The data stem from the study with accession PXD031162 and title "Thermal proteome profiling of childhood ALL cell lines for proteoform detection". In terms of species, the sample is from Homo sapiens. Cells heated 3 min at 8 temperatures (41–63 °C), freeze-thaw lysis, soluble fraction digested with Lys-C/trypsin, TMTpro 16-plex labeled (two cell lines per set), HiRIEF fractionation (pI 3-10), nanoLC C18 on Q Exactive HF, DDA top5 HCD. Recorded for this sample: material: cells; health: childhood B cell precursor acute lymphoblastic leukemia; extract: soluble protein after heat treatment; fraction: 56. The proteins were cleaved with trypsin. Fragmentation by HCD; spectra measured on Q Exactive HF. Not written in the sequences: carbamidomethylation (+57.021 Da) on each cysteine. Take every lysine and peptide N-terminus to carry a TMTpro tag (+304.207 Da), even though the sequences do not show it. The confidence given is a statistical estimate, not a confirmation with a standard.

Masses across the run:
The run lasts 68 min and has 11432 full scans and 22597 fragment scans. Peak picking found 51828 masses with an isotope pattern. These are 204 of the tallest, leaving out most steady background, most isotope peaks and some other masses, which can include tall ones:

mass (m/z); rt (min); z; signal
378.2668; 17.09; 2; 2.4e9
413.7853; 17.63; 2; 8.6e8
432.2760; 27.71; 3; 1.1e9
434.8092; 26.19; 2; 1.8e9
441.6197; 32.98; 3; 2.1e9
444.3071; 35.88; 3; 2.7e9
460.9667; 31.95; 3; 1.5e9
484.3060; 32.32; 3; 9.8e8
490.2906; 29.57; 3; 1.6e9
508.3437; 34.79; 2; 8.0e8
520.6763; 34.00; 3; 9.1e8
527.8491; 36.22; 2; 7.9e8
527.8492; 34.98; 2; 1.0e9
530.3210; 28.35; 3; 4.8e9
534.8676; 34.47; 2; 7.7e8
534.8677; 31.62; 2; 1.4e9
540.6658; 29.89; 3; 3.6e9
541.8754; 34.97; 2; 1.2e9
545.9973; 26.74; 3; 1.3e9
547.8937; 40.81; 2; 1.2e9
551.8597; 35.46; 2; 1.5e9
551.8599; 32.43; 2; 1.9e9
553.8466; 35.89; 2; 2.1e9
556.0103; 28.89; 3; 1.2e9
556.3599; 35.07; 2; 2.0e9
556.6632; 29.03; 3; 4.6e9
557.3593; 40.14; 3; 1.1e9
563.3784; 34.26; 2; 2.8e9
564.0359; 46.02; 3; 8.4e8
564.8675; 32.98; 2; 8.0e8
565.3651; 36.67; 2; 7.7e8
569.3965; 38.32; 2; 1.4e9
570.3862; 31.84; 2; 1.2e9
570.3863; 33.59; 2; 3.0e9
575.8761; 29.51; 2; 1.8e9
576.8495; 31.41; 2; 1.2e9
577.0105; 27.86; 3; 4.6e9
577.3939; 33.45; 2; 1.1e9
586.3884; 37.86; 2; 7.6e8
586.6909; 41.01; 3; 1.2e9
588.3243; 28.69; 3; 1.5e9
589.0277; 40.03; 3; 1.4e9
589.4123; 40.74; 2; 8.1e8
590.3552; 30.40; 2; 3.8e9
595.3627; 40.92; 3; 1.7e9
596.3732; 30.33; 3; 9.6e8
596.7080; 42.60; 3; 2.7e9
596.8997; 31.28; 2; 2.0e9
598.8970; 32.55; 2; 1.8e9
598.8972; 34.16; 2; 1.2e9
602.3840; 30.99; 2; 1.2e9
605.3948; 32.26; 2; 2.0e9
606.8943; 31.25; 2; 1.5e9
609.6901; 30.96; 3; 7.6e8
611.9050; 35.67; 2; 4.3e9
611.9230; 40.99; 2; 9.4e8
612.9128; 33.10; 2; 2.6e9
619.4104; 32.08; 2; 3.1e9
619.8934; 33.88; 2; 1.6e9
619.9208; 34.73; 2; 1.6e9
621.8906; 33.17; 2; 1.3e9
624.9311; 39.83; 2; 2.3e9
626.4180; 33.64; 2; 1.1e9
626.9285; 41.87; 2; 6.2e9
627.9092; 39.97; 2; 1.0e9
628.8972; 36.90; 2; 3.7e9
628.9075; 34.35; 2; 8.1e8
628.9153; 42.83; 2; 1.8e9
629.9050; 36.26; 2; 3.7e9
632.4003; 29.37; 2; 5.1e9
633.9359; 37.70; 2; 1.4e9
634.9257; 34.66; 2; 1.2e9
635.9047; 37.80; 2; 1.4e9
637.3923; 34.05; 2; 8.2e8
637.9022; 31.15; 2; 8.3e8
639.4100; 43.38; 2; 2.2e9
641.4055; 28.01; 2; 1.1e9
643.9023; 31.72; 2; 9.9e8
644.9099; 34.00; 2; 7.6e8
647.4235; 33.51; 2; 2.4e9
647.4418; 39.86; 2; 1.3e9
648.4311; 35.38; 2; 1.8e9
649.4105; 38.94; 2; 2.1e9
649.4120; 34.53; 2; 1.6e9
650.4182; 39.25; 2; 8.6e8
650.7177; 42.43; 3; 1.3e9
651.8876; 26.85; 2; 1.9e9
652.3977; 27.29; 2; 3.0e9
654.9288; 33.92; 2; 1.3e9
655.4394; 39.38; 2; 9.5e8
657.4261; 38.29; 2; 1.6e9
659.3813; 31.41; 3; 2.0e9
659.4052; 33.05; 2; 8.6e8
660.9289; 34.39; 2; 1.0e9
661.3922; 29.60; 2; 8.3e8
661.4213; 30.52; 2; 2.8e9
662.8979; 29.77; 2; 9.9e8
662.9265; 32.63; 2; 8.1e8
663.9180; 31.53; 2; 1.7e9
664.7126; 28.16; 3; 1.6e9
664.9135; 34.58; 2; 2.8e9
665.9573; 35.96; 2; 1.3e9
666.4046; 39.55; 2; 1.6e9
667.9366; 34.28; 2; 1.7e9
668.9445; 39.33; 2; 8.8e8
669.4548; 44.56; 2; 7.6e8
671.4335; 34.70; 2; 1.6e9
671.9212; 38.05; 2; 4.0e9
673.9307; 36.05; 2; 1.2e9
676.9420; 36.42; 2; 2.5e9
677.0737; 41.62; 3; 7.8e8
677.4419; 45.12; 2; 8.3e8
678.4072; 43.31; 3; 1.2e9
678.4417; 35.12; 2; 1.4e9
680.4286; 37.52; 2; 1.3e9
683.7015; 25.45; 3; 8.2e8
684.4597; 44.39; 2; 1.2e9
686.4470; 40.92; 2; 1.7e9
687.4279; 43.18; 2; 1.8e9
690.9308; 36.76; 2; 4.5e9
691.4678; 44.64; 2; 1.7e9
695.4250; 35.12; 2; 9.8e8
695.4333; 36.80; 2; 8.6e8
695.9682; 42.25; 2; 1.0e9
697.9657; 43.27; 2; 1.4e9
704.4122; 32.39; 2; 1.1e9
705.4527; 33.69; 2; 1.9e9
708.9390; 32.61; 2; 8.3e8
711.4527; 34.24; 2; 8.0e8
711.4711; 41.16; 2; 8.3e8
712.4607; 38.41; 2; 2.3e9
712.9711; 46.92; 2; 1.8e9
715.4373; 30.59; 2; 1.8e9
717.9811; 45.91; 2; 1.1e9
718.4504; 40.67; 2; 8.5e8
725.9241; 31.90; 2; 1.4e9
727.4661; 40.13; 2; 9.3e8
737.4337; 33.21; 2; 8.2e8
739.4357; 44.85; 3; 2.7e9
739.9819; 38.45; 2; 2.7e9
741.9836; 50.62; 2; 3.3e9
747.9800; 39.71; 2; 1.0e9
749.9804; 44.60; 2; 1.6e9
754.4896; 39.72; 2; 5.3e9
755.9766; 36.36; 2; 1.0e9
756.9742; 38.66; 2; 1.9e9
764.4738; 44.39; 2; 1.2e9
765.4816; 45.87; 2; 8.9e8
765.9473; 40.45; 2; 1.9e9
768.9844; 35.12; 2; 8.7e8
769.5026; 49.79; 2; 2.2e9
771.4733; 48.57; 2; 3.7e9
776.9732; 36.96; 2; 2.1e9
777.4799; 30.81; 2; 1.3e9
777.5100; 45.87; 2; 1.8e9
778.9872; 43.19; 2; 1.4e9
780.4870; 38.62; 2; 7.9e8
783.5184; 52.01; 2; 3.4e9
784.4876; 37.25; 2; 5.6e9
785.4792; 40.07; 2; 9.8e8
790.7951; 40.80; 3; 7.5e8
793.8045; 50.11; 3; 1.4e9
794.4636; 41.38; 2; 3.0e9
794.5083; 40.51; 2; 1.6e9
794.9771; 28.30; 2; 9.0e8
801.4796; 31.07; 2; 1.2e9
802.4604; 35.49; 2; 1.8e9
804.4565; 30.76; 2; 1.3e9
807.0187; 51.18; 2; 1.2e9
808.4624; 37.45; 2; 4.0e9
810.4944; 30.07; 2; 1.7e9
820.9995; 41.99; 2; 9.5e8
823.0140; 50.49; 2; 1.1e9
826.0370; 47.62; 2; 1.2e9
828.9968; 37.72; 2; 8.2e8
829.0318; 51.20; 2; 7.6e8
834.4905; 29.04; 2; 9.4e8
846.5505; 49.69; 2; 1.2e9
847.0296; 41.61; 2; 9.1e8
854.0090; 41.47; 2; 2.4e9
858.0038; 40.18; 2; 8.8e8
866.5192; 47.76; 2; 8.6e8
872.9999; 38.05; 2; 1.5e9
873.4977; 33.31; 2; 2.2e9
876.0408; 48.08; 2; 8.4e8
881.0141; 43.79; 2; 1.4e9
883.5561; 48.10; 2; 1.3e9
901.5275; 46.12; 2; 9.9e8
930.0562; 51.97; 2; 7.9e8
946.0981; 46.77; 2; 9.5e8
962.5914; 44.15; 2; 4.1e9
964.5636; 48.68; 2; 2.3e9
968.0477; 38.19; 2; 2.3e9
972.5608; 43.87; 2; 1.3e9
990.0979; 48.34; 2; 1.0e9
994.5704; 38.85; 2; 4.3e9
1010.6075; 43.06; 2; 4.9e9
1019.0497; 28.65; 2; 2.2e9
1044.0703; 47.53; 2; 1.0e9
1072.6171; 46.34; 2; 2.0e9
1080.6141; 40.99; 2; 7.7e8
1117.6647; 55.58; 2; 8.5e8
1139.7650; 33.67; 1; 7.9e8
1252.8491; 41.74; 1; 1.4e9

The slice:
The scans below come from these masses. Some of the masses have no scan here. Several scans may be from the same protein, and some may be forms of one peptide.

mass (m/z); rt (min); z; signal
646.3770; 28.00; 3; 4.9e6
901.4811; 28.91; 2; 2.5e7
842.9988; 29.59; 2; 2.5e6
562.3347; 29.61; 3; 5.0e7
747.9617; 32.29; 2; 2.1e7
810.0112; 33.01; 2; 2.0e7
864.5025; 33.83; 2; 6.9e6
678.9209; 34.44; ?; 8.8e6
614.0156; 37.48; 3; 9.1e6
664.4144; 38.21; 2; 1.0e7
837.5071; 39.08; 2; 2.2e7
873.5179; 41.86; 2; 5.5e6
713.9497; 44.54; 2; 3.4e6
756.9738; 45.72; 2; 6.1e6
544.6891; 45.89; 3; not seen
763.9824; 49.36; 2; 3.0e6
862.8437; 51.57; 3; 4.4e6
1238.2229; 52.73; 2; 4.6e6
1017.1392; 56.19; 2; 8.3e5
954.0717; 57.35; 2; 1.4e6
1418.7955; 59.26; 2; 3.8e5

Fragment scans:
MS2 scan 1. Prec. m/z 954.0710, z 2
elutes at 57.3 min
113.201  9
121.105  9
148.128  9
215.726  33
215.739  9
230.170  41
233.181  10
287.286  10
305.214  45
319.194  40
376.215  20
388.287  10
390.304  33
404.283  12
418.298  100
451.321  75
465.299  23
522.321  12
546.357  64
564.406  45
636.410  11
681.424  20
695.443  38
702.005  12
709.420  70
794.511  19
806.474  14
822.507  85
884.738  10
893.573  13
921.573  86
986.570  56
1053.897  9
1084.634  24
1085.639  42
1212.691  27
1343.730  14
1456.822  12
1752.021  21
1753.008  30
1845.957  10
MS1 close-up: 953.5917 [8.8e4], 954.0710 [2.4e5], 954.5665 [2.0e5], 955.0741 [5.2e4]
Proposed sequence: IQYLVYQMLK
Conf.: confident
Lower-ranked matches: none close
Peak annotations:
* 418.298 = b1
* 921.573 = b5
* 822.507 = b4
* 451.321 = y1
* 709.420 = b3
* 546.357 = b2
* 986.570 = y5
* 305.214 = intact tag
* 564.406 = y2
* 1085.639 = y6
* 695.443 = y3
* 390.304 = a1
* 1212.691 = b7
* 1084.634 = b6
* 681.424 = a3
* 794.511 = a4
* 806.474 = y4-NH3
* 1343.730 = b8
* 893.573 = a5
* 1456.822 = b9

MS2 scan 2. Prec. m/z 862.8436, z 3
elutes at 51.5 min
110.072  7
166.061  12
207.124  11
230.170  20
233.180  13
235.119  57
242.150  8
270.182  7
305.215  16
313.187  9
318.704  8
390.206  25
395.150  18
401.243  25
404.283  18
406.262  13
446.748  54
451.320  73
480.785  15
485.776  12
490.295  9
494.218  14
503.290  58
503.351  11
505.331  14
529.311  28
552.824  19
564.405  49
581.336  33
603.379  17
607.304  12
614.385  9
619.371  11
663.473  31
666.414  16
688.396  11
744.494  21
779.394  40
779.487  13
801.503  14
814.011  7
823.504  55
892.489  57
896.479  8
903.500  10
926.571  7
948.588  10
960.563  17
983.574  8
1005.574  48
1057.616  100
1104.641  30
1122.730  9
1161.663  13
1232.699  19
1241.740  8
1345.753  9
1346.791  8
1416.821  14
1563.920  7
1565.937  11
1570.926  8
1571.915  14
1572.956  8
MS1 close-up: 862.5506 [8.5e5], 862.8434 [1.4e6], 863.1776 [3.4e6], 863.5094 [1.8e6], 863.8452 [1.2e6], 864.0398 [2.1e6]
Proposed sequence: TVNCLLVGAIAIPHCVLK
Conf.: confident
Lower-ranked matches: none close
Peak annotations:
* 1057.616 = y6
* 451.320 = y1
* 892.489 = b5
* 235.119 = int PH
* 823.504 = y4
* 564.405 = y2
* 1005.574 = b6
* 663.473 = y3
* 1104.641 = b7
* 529.311 = y6²⁺
* 1232.699 = b9
* 395.150 = int PHC
* 960.563 = y5
* 305.215 = intact tag
* 480.785 = y5²⁺
* 1416.821 = b11
* 494.218 = int PHCV
* 505.331 = b2
* 1161.663 = b8
* 406.262 = b1
* 607.304 = int PHCVL
* 619.371 = b3
* 207.124 = int PH-CO
* 313.187 = int GAIA
* 242.150 = int GAI
* 1241.740 = y8
* 110.072 = immonium H
* 270.182 = int LVG

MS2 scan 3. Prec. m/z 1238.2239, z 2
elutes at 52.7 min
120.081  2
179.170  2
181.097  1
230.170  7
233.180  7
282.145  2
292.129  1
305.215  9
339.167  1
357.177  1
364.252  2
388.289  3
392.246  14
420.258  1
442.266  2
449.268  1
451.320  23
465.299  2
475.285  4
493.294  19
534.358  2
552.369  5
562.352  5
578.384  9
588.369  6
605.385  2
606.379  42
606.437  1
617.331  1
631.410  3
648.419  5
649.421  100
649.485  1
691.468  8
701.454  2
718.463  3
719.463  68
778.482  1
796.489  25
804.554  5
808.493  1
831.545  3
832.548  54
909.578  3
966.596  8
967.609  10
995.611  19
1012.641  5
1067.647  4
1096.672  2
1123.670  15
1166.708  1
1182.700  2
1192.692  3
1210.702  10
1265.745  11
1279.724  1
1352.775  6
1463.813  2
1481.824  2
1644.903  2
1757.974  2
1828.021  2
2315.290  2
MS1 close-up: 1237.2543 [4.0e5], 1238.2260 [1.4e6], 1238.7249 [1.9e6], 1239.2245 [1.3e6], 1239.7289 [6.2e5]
Proposed sequence: STLLLYQSPTTGLFPTK
Conf.: confident
Lower-ranked matches: none close
Peak annotations:
* 649.421 = y3
* 719.463 = b4
* 832.548 = b5
* 606.379 = b3
* 796.489 = y4
* 451.320 = y1
* 995.611 = b6
* 493.294 = b2
* 1123.670 = b7
* 392.246 = b1
* 1265.745 = y9
* 1210.702 = b8
* 578.384 = a3
* 305.215 = intact tag
* 966.596 = y6
* 691.468 = a4
* 588.369 = b3-H2O
* 1352.775 = y10
* 552.369 = y2
* 804.554 = a5
* 475.285 = b2-H2O
* 1067.647 = y7
* 1192.692 = b8-H2O
* 909.578 = y5
* 631.410 = y3-H2O
* 534.358 = y2-H2O
* 465.299 = a2
* 701.454 = b4-H2O
* 1463.813 = y11-NH3
* 364.252 = a1
* 1182.700 = a8
* 120.081 = immonium F
* 357.177 = int PTTG
* 617.331 = int PTTGLF
* 292.129 = int YQ
* 778.482 = y4-H2O

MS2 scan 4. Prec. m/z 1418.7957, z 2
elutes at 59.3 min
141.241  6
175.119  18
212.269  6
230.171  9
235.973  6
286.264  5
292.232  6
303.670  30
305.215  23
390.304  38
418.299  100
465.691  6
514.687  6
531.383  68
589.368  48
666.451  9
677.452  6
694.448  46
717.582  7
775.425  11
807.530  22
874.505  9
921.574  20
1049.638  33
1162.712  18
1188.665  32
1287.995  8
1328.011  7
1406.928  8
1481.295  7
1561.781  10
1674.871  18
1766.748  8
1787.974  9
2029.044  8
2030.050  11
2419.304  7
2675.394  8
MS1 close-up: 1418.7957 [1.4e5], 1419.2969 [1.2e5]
Proposed sequence: IIYLNQLLQEDSLNVADLTSLR isolated at M+1
Conf.: leaning
Lower-ranked matches: IIYLNQLLQ(deam)EDSLNVADLTSLR - doubtful
Deamidation and a 13C precursor both add about 1 Da.
Peak annotations (first sequence):
* 418.299 = b1
* 531.383 = b2
* 589.368 = y5
* 694.448 = b3
* 390.304 = a1
* 1049.638 = b6
* 1188.665 = y11
* 305.215 = intact tag
* 807.530 = b4
* 921.574 = b5
* 1162.712 = b7
* 175.119 = y1
* 2030.050 = y18 isotope
* 775.425 = y7
* 874.505 = y8
* 666.451 = a3
* 2029.044 = y18

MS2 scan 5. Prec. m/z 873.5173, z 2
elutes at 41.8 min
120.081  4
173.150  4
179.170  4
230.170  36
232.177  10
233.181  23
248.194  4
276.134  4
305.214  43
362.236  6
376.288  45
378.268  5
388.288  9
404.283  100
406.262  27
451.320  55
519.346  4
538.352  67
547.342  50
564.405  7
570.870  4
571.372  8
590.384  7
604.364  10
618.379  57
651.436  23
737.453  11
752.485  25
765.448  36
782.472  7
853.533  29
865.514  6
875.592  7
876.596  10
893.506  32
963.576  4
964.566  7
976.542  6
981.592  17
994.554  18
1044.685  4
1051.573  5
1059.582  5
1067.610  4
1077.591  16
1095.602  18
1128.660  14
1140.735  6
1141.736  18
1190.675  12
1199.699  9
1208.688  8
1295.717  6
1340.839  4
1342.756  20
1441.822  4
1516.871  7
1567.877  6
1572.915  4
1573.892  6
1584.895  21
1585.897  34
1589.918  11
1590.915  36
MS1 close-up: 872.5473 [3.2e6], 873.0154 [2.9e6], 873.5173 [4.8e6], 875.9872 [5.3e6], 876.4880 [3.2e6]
Proposed sequence: VE(me)AFQTTISK
Conf.: fairly confident
Lower-ranked matches: none close
Peak annotations:
* 404.283 = b1
* 538.352 = y2
* 618.379 = b3
* 451.320 = y1
* 547.342 = b2
* 376.288 = a1
* 305.214 = intact tag
* 765.448 = b4
* 893.506 = b5
* 853.533 = y5
* 752.485 = y4
* 651.436 = y3
* 1342.756 = y9
* 994.554 = b6
* 1095.602 = b7
* 981.592 = y6
* 1077.591 = b7-H2O
* 1128.660 = y7
* 1190.675 = b8-H2O
* 737.453 = a4
* 1199.699 = y8
* 1208.688 = b8
* 590.384 = a3
* 964.566 = y6-NH3
* 865.514 = a5
* 1295.717 = b9
* 976.542 = b6-H2O
* 519.346 = a2
* 963.576 = y6-H2O
* 1067.610 = a7
* 120.081 = immonium F
* 276.134 = int FQ

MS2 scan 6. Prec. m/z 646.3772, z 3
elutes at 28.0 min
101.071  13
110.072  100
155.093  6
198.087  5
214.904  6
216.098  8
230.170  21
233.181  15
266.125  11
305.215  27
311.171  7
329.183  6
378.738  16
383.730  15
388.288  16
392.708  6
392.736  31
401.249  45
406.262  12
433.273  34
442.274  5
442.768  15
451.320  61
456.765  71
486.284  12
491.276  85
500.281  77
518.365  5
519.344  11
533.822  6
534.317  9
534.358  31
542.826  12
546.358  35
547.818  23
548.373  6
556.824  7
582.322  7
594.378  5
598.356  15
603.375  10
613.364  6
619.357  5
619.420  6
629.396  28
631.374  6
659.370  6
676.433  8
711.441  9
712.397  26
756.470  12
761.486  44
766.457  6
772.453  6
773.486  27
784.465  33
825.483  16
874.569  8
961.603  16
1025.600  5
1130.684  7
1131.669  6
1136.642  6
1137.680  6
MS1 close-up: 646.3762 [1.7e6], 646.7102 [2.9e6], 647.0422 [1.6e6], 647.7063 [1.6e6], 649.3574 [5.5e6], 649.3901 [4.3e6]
Proposed sequence: QLTHQSIINM(ox)K
Conf.: confident
Lower-ranked matches: none close
Peak annotations:
* 110.072 = immonium H
* 491.276 = b6-H2O²⁺
* 500.281 = b6²⁺
* 456.765 = b5²⁺
* 451.320 = y1
* 761.486 = y4-CH4SO
* 546.358 = b2
* 433.273 = b1
* 784.465 = b4
* 534.358 = y2-CH4SO
* 392.736 = b4²⁺
* 629.396 = b3-H2O
* 305.215 = intact tag
* 712.397 = y3
* 547.818 = b7-H2O²⁺
* 961.603 = y6-CH4SO
* 825.483 = y4
* 383.730 = b4-H2O²⁺
* 598.356 = y2
* 101.071 = immonium Q
* 756.470 = a4
* 266.125 = int HQ
* 216.098 = int QS
* 874.569 = y5-CH4SO
* 556.824 = b7²⁺
* 311.171 = int QSI-H2O
* 329.183 = int QSI
* 613.364 = b8²⁺
* 1136.642 = y7-NH3
* 766.457 = b4-H2O
* 1025.600 = y6
* 518.365 = a2
* 198.087 = int QS-H2O

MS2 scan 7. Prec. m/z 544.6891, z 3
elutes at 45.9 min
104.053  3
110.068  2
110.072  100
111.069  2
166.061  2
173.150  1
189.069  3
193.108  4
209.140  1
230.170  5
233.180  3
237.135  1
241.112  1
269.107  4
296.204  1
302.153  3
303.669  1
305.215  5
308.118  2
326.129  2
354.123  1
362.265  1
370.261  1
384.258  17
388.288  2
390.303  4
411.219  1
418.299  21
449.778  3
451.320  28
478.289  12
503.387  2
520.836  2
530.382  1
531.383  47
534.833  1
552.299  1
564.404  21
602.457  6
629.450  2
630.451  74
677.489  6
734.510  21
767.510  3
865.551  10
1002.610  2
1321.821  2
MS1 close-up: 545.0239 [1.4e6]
Proposed sequence: LLVHMGLLK
Conf.: confident
Lower-ranked matches: none close
Peak annotations:
* 110.072 = immonium H
* 630.451 = b3
* 531.383 = b2
* 451.320 = y1
* 564.404 = y2
* 734.510 = y4
* 418.299 = b1
* 384.258 = b4²⁺
* 478.289 = b6²⁺
* 865.551 = y5
* 602.457 = a3
* 677.489 = y3
* 305.215 = intact tag
* 269.107 = int HM
* 390.303 = a1
* 767.510 = b4
* 189.069 = int MG
* 104.053 = immonium M
* 449.778 = b5²⁺
* 302.153 = int MGL
* 503.387 = a2
* 1002.610 = y6
* 326.129 = int HMG
* 209.140 = int VH-CO
* 237.135 = int VH
* 241.112 = int HM-CO
* 534.833 = b7²⁺

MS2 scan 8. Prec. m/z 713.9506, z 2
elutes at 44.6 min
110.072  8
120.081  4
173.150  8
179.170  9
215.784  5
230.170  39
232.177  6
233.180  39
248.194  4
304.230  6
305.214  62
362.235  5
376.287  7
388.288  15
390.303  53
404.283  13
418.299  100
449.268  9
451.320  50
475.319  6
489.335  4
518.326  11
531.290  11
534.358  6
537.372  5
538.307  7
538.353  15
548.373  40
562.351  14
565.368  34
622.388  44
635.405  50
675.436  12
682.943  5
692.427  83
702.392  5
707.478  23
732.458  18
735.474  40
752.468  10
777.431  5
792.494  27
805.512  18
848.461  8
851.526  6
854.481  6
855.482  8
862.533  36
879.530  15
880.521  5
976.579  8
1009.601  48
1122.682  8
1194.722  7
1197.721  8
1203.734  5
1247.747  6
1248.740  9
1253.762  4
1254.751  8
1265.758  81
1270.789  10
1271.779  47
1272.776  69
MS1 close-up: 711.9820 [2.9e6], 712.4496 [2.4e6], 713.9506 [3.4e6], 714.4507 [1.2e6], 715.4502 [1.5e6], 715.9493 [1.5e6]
Proposed sequence: IFGLGPSK
Conf.: confident
Lower-ranked matches: none close
Peak annotations:
* 418.299 = b1
* 692.427 = y4
* 305.214 = intact tag
* 390.303 = a1
* 451.320 = y1
* 635.405 = y3
* 1009.601 = y7
* 622.388 = b3
* 735.474 = b4
* 862.533 = y6
* 565.368 = b2
* 792.494 = b5
* 707.478 = a4
* 805.512 = y5
* 538.353 = y2
* 976.579 = b7
* 537.372 = a2
* 120.081 = immonium F

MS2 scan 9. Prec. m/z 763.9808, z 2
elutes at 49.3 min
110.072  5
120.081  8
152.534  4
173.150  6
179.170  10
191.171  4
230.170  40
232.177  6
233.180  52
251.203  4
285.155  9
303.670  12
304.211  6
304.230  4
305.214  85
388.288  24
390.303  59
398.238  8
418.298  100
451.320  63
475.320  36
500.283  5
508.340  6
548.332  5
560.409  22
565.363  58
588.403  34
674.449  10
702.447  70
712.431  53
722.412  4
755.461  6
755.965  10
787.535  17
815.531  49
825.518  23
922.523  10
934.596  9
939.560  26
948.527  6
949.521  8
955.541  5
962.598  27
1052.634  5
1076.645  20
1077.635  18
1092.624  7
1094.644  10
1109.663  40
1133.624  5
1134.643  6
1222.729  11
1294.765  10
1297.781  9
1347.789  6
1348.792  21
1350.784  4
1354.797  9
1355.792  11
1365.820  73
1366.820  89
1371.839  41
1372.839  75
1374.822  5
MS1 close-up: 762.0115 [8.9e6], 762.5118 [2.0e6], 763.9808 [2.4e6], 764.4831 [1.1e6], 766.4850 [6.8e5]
Proposed sequence: IGLNLFNK
Conf.: confident
Lower-ranked matches: none close
Peak annotations:
* 418.298 = b1
* 305.214 = intact tag
* 702.447 = b4
* 451.320 = y1
* 390.303 = a1
* 565.363 = y2
* 712.431 = y3
* 815.531 = b5
* 1109.663 = y7
* 475.320 = b2
* 588.403 = b3
* 962.598 = b6
* 939.560 = y5
* 825.518 = y4
* 560.409 = a3
* 1076.645 = b7
* 787.535 = a5
* 755.965 = prec-NH3²⁺ isotope
* 922.523 = y5-NH3
* 674.449 = a4
* 285.155 = int GLN
* 120.081 = immonium F
* 398.238 = int GLNL
* 755.461 = prec-NH3²⁺
* 1052.634 = y6
* 548.332 = y2-NH3

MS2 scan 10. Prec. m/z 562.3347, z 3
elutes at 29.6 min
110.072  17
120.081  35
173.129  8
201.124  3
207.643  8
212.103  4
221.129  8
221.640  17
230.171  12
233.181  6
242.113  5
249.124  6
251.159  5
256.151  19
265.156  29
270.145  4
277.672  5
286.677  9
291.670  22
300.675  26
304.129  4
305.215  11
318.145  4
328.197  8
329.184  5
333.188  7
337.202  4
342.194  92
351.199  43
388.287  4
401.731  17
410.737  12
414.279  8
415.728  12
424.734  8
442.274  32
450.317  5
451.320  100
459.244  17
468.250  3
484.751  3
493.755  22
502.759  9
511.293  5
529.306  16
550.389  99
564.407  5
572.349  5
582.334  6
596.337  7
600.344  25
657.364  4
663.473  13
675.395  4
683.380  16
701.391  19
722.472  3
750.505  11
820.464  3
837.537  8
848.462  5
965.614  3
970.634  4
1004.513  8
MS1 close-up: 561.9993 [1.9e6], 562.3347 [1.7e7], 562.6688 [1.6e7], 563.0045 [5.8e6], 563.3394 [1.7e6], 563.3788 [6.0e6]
Proposed sequence: HSATFSSIVK
Conf.: confident
Lower-ranked matches: none close
Peak annotations:
* 451.320 = y1
* 550.389 = y2
* 342.194 = b4-H2O²⁺
* 351.199 = b4²⁺
* 120.081 = immonium F
* 442.274 = b1
* 265.156 = b2²⁺
* 300.675 = b3²⁺
* 600.344 = b3
* 291.670 = b3-H2O²⁺
* 256.151 = b2-H2O²⁺
* 701.391 = b4
* 110.072 = immonium H
* 221.640 = b1²⁺
* 459.244 = b6-H2O²⁺
* 529.306 = b2
* 683.380 = b4-H2O
* 663.473 = y3
* 415.728 = b5-H2O²⁺
* 305.215 = intact tag
* 750.505 = y4
* 502.759 = b7-H2O²⁺
* 414.279 = a1
* 221.129 = int TF-CO
* 424.734 = b5²⁺
* 837.537 = y5
* 173.129 = int SI-CO
* 1004.513 = b7-H2O
* 249.124 = int TF
* 582.334 = b3-H2O
* 511.293 = b2-H2O
* 848.462 = b5
* 572.349 = a3
* 820.464 = a5
* 201.124 = int SI
* 468.250 = b6²⁺

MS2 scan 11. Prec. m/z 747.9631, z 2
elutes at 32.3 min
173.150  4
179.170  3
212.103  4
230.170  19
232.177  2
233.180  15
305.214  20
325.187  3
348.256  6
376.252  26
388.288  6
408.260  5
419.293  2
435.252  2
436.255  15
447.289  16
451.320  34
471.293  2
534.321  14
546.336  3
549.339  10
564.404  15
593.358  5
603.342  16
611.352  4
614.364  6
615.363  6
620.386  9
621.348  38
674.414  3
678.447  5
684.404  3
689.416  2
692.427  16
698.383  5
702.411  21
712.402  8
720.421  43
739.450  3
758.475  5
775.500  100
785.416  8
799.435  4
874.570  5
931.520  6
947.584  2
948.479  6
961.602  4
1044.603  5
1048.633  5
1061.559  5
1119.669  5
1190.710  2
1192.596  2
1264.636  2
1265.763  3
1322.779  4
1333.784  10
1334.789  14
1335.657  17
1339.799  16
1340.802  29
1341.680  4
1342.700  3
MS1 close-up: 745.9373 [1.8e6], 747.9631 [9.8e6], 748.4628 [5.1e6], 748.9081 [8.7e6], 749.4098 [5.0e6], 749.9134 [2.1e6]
Proposed sequence: AASSVPNLK
Conf.: confident
Lower-ranked matches: none close
Peak annotations:
* 775.500 = y4
* 720.421 = b5
* 621.348 = b4
* 451.320 = y1
* 376.252 = b1
* 702.411 = b5-H2O
* 305.214 = intact tag
* 603.342 = b4-H2O
* 692.427 = a5
* 447.289 = b2
* 564.404 = y2
* 534.321 = b3
* 348.256 = a1
* 931.520 = b7
* 874.570 = y5
* 1044.603 = b8
* 678.447 = y3
* 1048.633 = y7
* 758.475 = y4-NH3
* 1119.669 = y8
* 593.358 = a4
* 212.103 = int PN
* 961.602 = y6
* 739.450 = prec-NH3²⁺
* 325.187 = int PNL
* 419.293 = a2
Looks chimeric with: MLYSSCK/2 at m/z 748.91, with b2 549.339, y2 611.352, y3 698.383, b3 712.402, y4 785.416, b4 799.435, y5 948.479, y6 1061.559

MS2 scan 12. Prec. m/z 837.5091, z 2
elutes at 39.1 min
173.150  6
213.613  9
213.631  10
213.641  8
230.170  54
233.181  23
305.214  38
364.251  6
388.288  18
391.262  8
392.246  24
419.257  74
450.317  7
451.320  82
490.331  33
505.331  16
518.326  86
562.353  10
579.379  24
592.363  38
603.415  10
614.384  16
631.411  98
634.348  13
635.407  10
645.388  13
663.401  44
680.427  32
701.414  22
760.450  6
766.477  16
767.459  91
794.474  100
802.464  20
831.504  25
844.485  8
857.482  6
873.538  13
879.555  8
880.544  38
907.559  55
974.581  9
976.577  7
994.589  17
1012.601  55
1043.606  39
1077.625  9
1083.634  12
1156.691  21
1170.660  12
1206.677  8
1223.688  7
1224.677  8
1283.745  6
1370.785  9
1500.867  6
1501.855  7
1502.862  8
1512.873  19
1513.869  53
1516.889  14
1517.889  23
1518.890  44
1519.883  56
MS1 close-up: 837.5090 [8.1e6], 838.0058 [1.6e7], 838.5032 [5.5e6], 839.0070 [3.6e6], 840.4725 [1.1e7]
Proposed sequence: NVLYISTQK
Conf.: confident
Lower-ranked matches: none close
Peak annotations:
* 794.474 = b4
* 631.411 = b3
* 767.459 = y4
* 518.326 = b2
* 451.320 = y1
* 419.257 = b1
* 907.559 = b5
* 663.401 = y3-NH3
* 1043.606 = y6
* 305.214 = intact tag
* 880.544 = y5
* 490.331 = a2
* 680.427 = y3
* 579.379 = y2
* 1156.691 = y7
* 994.589 = b6
* 614.384 = b3-NH3
* 766.477 = a4
* 603.415 = a3
* 562.353 = y2-NH3
* 1077.625 = b7-H2O
* 391.262 = a1
* 1206.677 = b8-NH3
* 976.577 = b6-H2O
* 1223.688 = b8

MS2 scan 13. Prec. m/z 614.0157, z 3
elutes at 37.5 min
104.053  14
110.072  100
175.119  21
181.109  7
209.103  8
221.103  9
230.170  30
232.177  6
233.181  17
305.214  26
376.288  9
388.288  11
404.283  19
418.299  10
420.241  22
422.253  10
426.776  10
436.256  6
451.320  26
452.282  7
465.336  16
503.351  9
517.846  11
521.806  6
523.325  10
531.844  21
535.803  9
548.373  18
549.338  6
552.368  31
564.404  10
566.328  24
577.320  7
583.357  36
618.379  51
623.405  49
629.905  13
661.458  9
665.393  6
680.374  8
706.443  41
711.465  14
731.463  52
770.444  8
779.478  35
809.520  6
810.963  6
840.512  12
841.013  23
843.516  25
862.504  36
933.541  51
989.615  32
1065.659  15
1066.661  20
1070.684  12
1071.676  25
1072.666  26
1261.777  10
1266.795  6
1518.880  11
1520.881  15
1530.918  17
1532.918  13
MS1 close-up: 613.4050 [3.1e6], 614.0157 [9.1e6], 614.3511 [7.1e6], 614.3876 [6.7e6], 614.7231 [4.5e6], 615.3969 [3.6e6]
Proposed sequence: unidentified

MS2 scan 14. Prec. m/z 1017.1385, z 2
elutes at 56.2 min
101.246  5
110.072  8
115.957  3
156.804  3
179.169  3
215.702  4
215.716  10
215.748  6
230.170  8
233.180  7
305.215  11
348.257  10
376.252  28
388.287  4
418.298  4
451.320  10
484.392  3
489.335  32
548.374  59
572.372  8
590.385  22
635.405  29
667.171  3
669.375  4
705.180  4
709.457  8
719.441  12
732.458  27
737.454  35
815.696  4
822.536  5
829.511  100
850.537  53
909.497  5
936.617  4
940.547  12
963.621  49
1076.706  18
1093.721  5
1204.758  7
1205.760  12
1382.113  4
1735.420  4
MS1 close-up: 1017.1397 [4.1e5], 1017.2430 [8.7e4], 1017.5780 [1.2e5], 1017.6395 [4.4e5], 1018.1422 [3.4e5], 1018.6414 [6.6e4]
Proposed sequence: ALTFLLLQPPSPK
Conf.: confident
Lower-ranked matches: none close
Peak annotations:
* 829.511 = y5
* 548.374 = y2
* 850.537 = b5
* 963.621 = b6
* 737.454 = b4
* 489.335 = b2
* 635.405 = y3
* 376.252 = b1
* 732.458 = y4
* 590.385 = b3
* 1076.706 = b7
* 719.441 = b4-H2O
* 940.547 = y6-NH3
* 305.215 = intact tag
* 348.257 = a1
* 451.320 = y1
* 572.372 = b3-H2O
* 709.457 = a4
* 1204.758 = b8
* 822.536 = a5

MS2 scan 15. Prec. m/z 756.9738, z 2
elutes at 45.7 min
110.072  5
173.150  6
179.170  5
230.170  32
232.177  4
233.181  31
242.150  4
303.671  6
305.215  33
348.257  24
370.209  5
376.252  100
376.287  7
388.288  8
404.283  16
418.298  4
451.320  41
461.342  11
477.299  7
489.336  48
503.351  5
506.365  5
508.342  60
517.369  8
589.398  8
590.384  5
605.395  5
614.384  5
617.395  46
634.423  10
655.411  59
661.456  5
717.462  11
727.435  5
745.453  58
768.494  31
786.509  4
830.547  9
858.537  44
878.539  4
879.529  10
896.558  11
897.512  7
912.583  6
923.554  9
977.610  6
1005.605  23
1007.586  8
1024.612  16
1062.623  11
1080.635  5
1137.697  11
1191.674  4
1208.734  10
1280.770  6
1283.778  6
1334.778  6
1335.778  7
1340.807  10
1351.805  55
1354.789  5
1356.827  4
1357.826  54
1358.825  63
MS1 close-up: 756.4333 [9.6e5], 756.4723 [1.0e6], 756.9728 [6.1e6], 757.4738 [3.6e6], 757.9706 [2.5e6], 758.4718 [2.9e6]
Proposed sequence: AIQQLFGK
Conf.: confident
Lower-ranked matches: none close
Peak annotations:
* 376.252 = b1
* 508.342 = y2
* 655.411 = y3
* 745.453 = b4
* 489.336 = b2
* 617.395 = b3
* 858.537 = b5
* 451.320 = y1
* 305.215 = intact tag
* 768.494 = y4
* 348.257 = a1
* 1005.605 = b6
* 1024.612 = y6
* 717.462 = a4
* 461.342 = a2
* 896.558 = y5
* 1137.697 = y7
* 1062.623 = b7
* 879.529 = y5-NH3
* 830.547 = a5
* 1007.586 = y6-NH3
* 589.398 = a3
* 977.610 = a6
* 370.209 = int IQQ
* 242.150 = int IQ

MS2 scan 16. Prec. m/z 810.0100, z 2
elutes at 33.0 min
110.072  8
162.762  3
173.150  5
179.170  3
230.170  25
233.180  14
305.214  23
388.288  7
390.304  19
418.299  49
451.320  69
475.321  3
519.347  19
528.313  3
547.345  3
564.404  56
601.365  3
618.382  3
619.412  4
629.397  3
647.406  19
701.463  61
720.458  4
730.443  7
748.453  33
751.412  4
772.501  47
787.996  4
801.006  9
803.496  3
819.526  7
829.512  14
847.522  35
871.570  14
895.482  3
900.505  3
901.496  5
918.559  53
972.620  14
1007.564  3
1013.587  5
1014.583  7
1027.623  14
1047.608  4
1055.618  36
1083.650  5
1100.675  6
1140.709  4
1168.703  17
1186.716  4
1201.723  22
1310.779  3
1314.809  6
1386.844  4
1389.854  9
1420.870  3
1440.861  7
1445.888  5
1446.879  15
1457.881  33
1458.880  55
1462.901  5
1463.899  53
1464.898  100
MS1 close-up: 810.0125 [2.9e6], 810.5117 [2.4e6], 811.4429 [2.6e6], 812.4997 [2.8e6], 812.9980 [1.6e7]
Proposed sequence: LTQTVAHLK
Conf.: confident
Lower-ranked matches: none close
Peak annotations:
* 451.320 = y1
* 701.463 = y3
* 564.404 = y2
* 918.559 = b6
* 418.299 = b1
* 772.501 = y4
* 1055.618 = b7
* 847.522 = b5
* 748.453 = b4
* 305.214 = intact tag
* 1201.723 = y8
* 647.406 = b3
* 519.347 = b2
* 390.304 = a1
* 1168.703 = b8
* 871.570 = y5
* 972.620 = y6
* 1027.623 = a7
* 829.512 = b5-H2O
* 801.006 = prec-H2O²⁺
* 110.072 = immonium H
* 730.443 = b4-H2O
* 819.526 = a5
* 1100.675 = y7
* 1083.650 = y7-NH3
* 619.412 = a3
* 720.458 = a4
* 1140.709 = a8
* 629.397 = b3-H2O
* 528.313 = b7²⁺
* 601.365 = y8²⁺

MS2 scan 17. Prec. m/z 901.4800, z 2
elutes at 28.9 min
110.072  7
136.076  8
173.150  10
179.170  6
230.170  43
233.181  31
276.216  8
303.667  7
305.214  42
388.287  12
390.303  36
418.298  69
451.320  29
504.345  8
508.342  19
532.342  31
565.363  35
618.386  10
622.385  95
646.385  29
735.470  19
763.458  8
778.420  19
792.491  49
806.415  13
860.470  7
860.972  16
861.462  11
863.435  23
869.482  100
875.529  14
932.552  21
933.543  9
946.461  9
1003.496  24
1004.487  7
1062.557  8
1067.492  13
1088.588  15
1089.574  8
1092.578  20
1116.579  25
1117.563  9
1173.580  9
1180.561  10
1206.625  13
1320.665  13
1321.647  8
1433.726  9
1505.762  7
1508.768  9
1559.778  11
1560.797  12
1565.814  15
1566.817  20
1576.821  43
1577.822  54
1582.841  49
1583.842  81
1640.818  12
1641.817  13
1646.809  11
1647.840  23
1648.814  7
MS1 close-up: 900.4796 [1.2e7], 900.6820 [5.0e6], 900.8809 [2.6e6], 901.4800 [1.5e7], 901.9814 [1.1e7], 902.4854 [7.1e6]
Proposed sequence: LNNCGM(ox)GIGGGK
Conf.: confident
Lower-ranked matches: none close
Peak annotations:
* 869.482 = prec-CH4SO²⁺
* 622.385 = y4
* 418.298 = b1
* 792.491 = y6
* 305.214 = intact tag
* 390.303 = a1
* 565.363 = y3
* 532.342 = b2
* 646.385 = b3
* 451.320 = y1
* 1116.579 = b8-CH4SO
* 1003.496 = b7-CH4SO
* 863.435 = b5
* 932.552 = y8-CH4SO
* 1092.578 = y9-CH4SO
* 508.342 = y2
* 735.470 = y5
* 778.420 = a4
* 875.529 = y7-CH4SO
* 1320.665 = y11-CH4SO
* 1206.625 = y10-CH4SO
* 1067.492 = b7
* 806.415 = b4
* 618.386 = a3
* 504.345 = a2

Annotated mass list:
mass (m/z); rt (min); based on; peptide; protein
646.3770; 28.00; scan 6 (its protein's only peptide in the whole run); QLTHQSIINM(ox)K; CDK13 (rests on one peptide)
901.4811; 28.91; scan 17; LNNCGM(ox)GIGGGK; RANGAP1
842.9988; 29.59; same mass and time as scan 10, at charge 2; HSATFSSIVK; MAP1S
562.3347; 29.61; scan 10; HSATFSSIVK; MAP1S
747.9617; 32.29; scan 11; AASSVPNLK; MAP1S
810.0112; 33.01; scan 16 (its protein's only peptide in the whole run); LTQTVAHLK; ISG15 (rests on one peptide)
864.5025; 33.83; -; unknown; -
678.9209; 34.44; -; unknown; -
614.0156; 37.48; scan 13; unknown; -
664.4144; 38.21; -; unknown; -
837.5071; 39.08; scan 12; NVLYISTQK; LSM6
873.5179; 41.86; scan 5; VE(me)AFQTTISK; PSME2
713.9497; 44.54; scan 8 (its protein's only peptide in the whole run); IFGLGPSK; MED12 (rests on one peptide)
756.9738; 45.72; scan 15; AIQQLFGK; VPS53
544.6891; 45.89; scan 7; LLVHMGLLK; RANGAP1
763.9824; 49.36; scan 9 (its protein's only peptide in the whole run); IGLNLFNK; IQSEC2 (or a close relative) (rests on one peptide)
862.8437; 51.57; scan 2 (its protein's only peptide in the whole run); TVNCLLVGAIAIPHCVLK; NOL9 (rests on one peptide)
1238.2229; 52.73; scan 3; STLLLYQSPTTGLFPTK; PHKB
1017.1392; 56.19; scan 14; ALTFLLLQPPSPK; WDR7
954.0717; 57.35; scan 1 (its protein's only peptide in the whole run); IQYLVYQMLK; MAPK13 (rests on one peptide)
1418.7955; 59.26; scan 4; IIYLNQLLQEDSLNVADLTSLR isolated at M+1 (uncertain); PSME2

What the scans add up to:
- Scans 4 and 5: 2 peptides of Proteasome activator complex subunit 2 (PSME2, Q9UL46). These scans cover residues 40-61 and 157-166 of its 239 residues.
- Scans 7 and 17: 2 peptides of Ran GTPase-activating protein 1 (RANGAP1, P46060). These scans cover residues 149-160 and 516-524 of its 587 residues.
- Scans 10 and 11: 2 peptides of Microtubule-associated protein 1S (MAP1S, Q66K74). These scans cover residues 64-73 and 544-552 of its 1059 residues.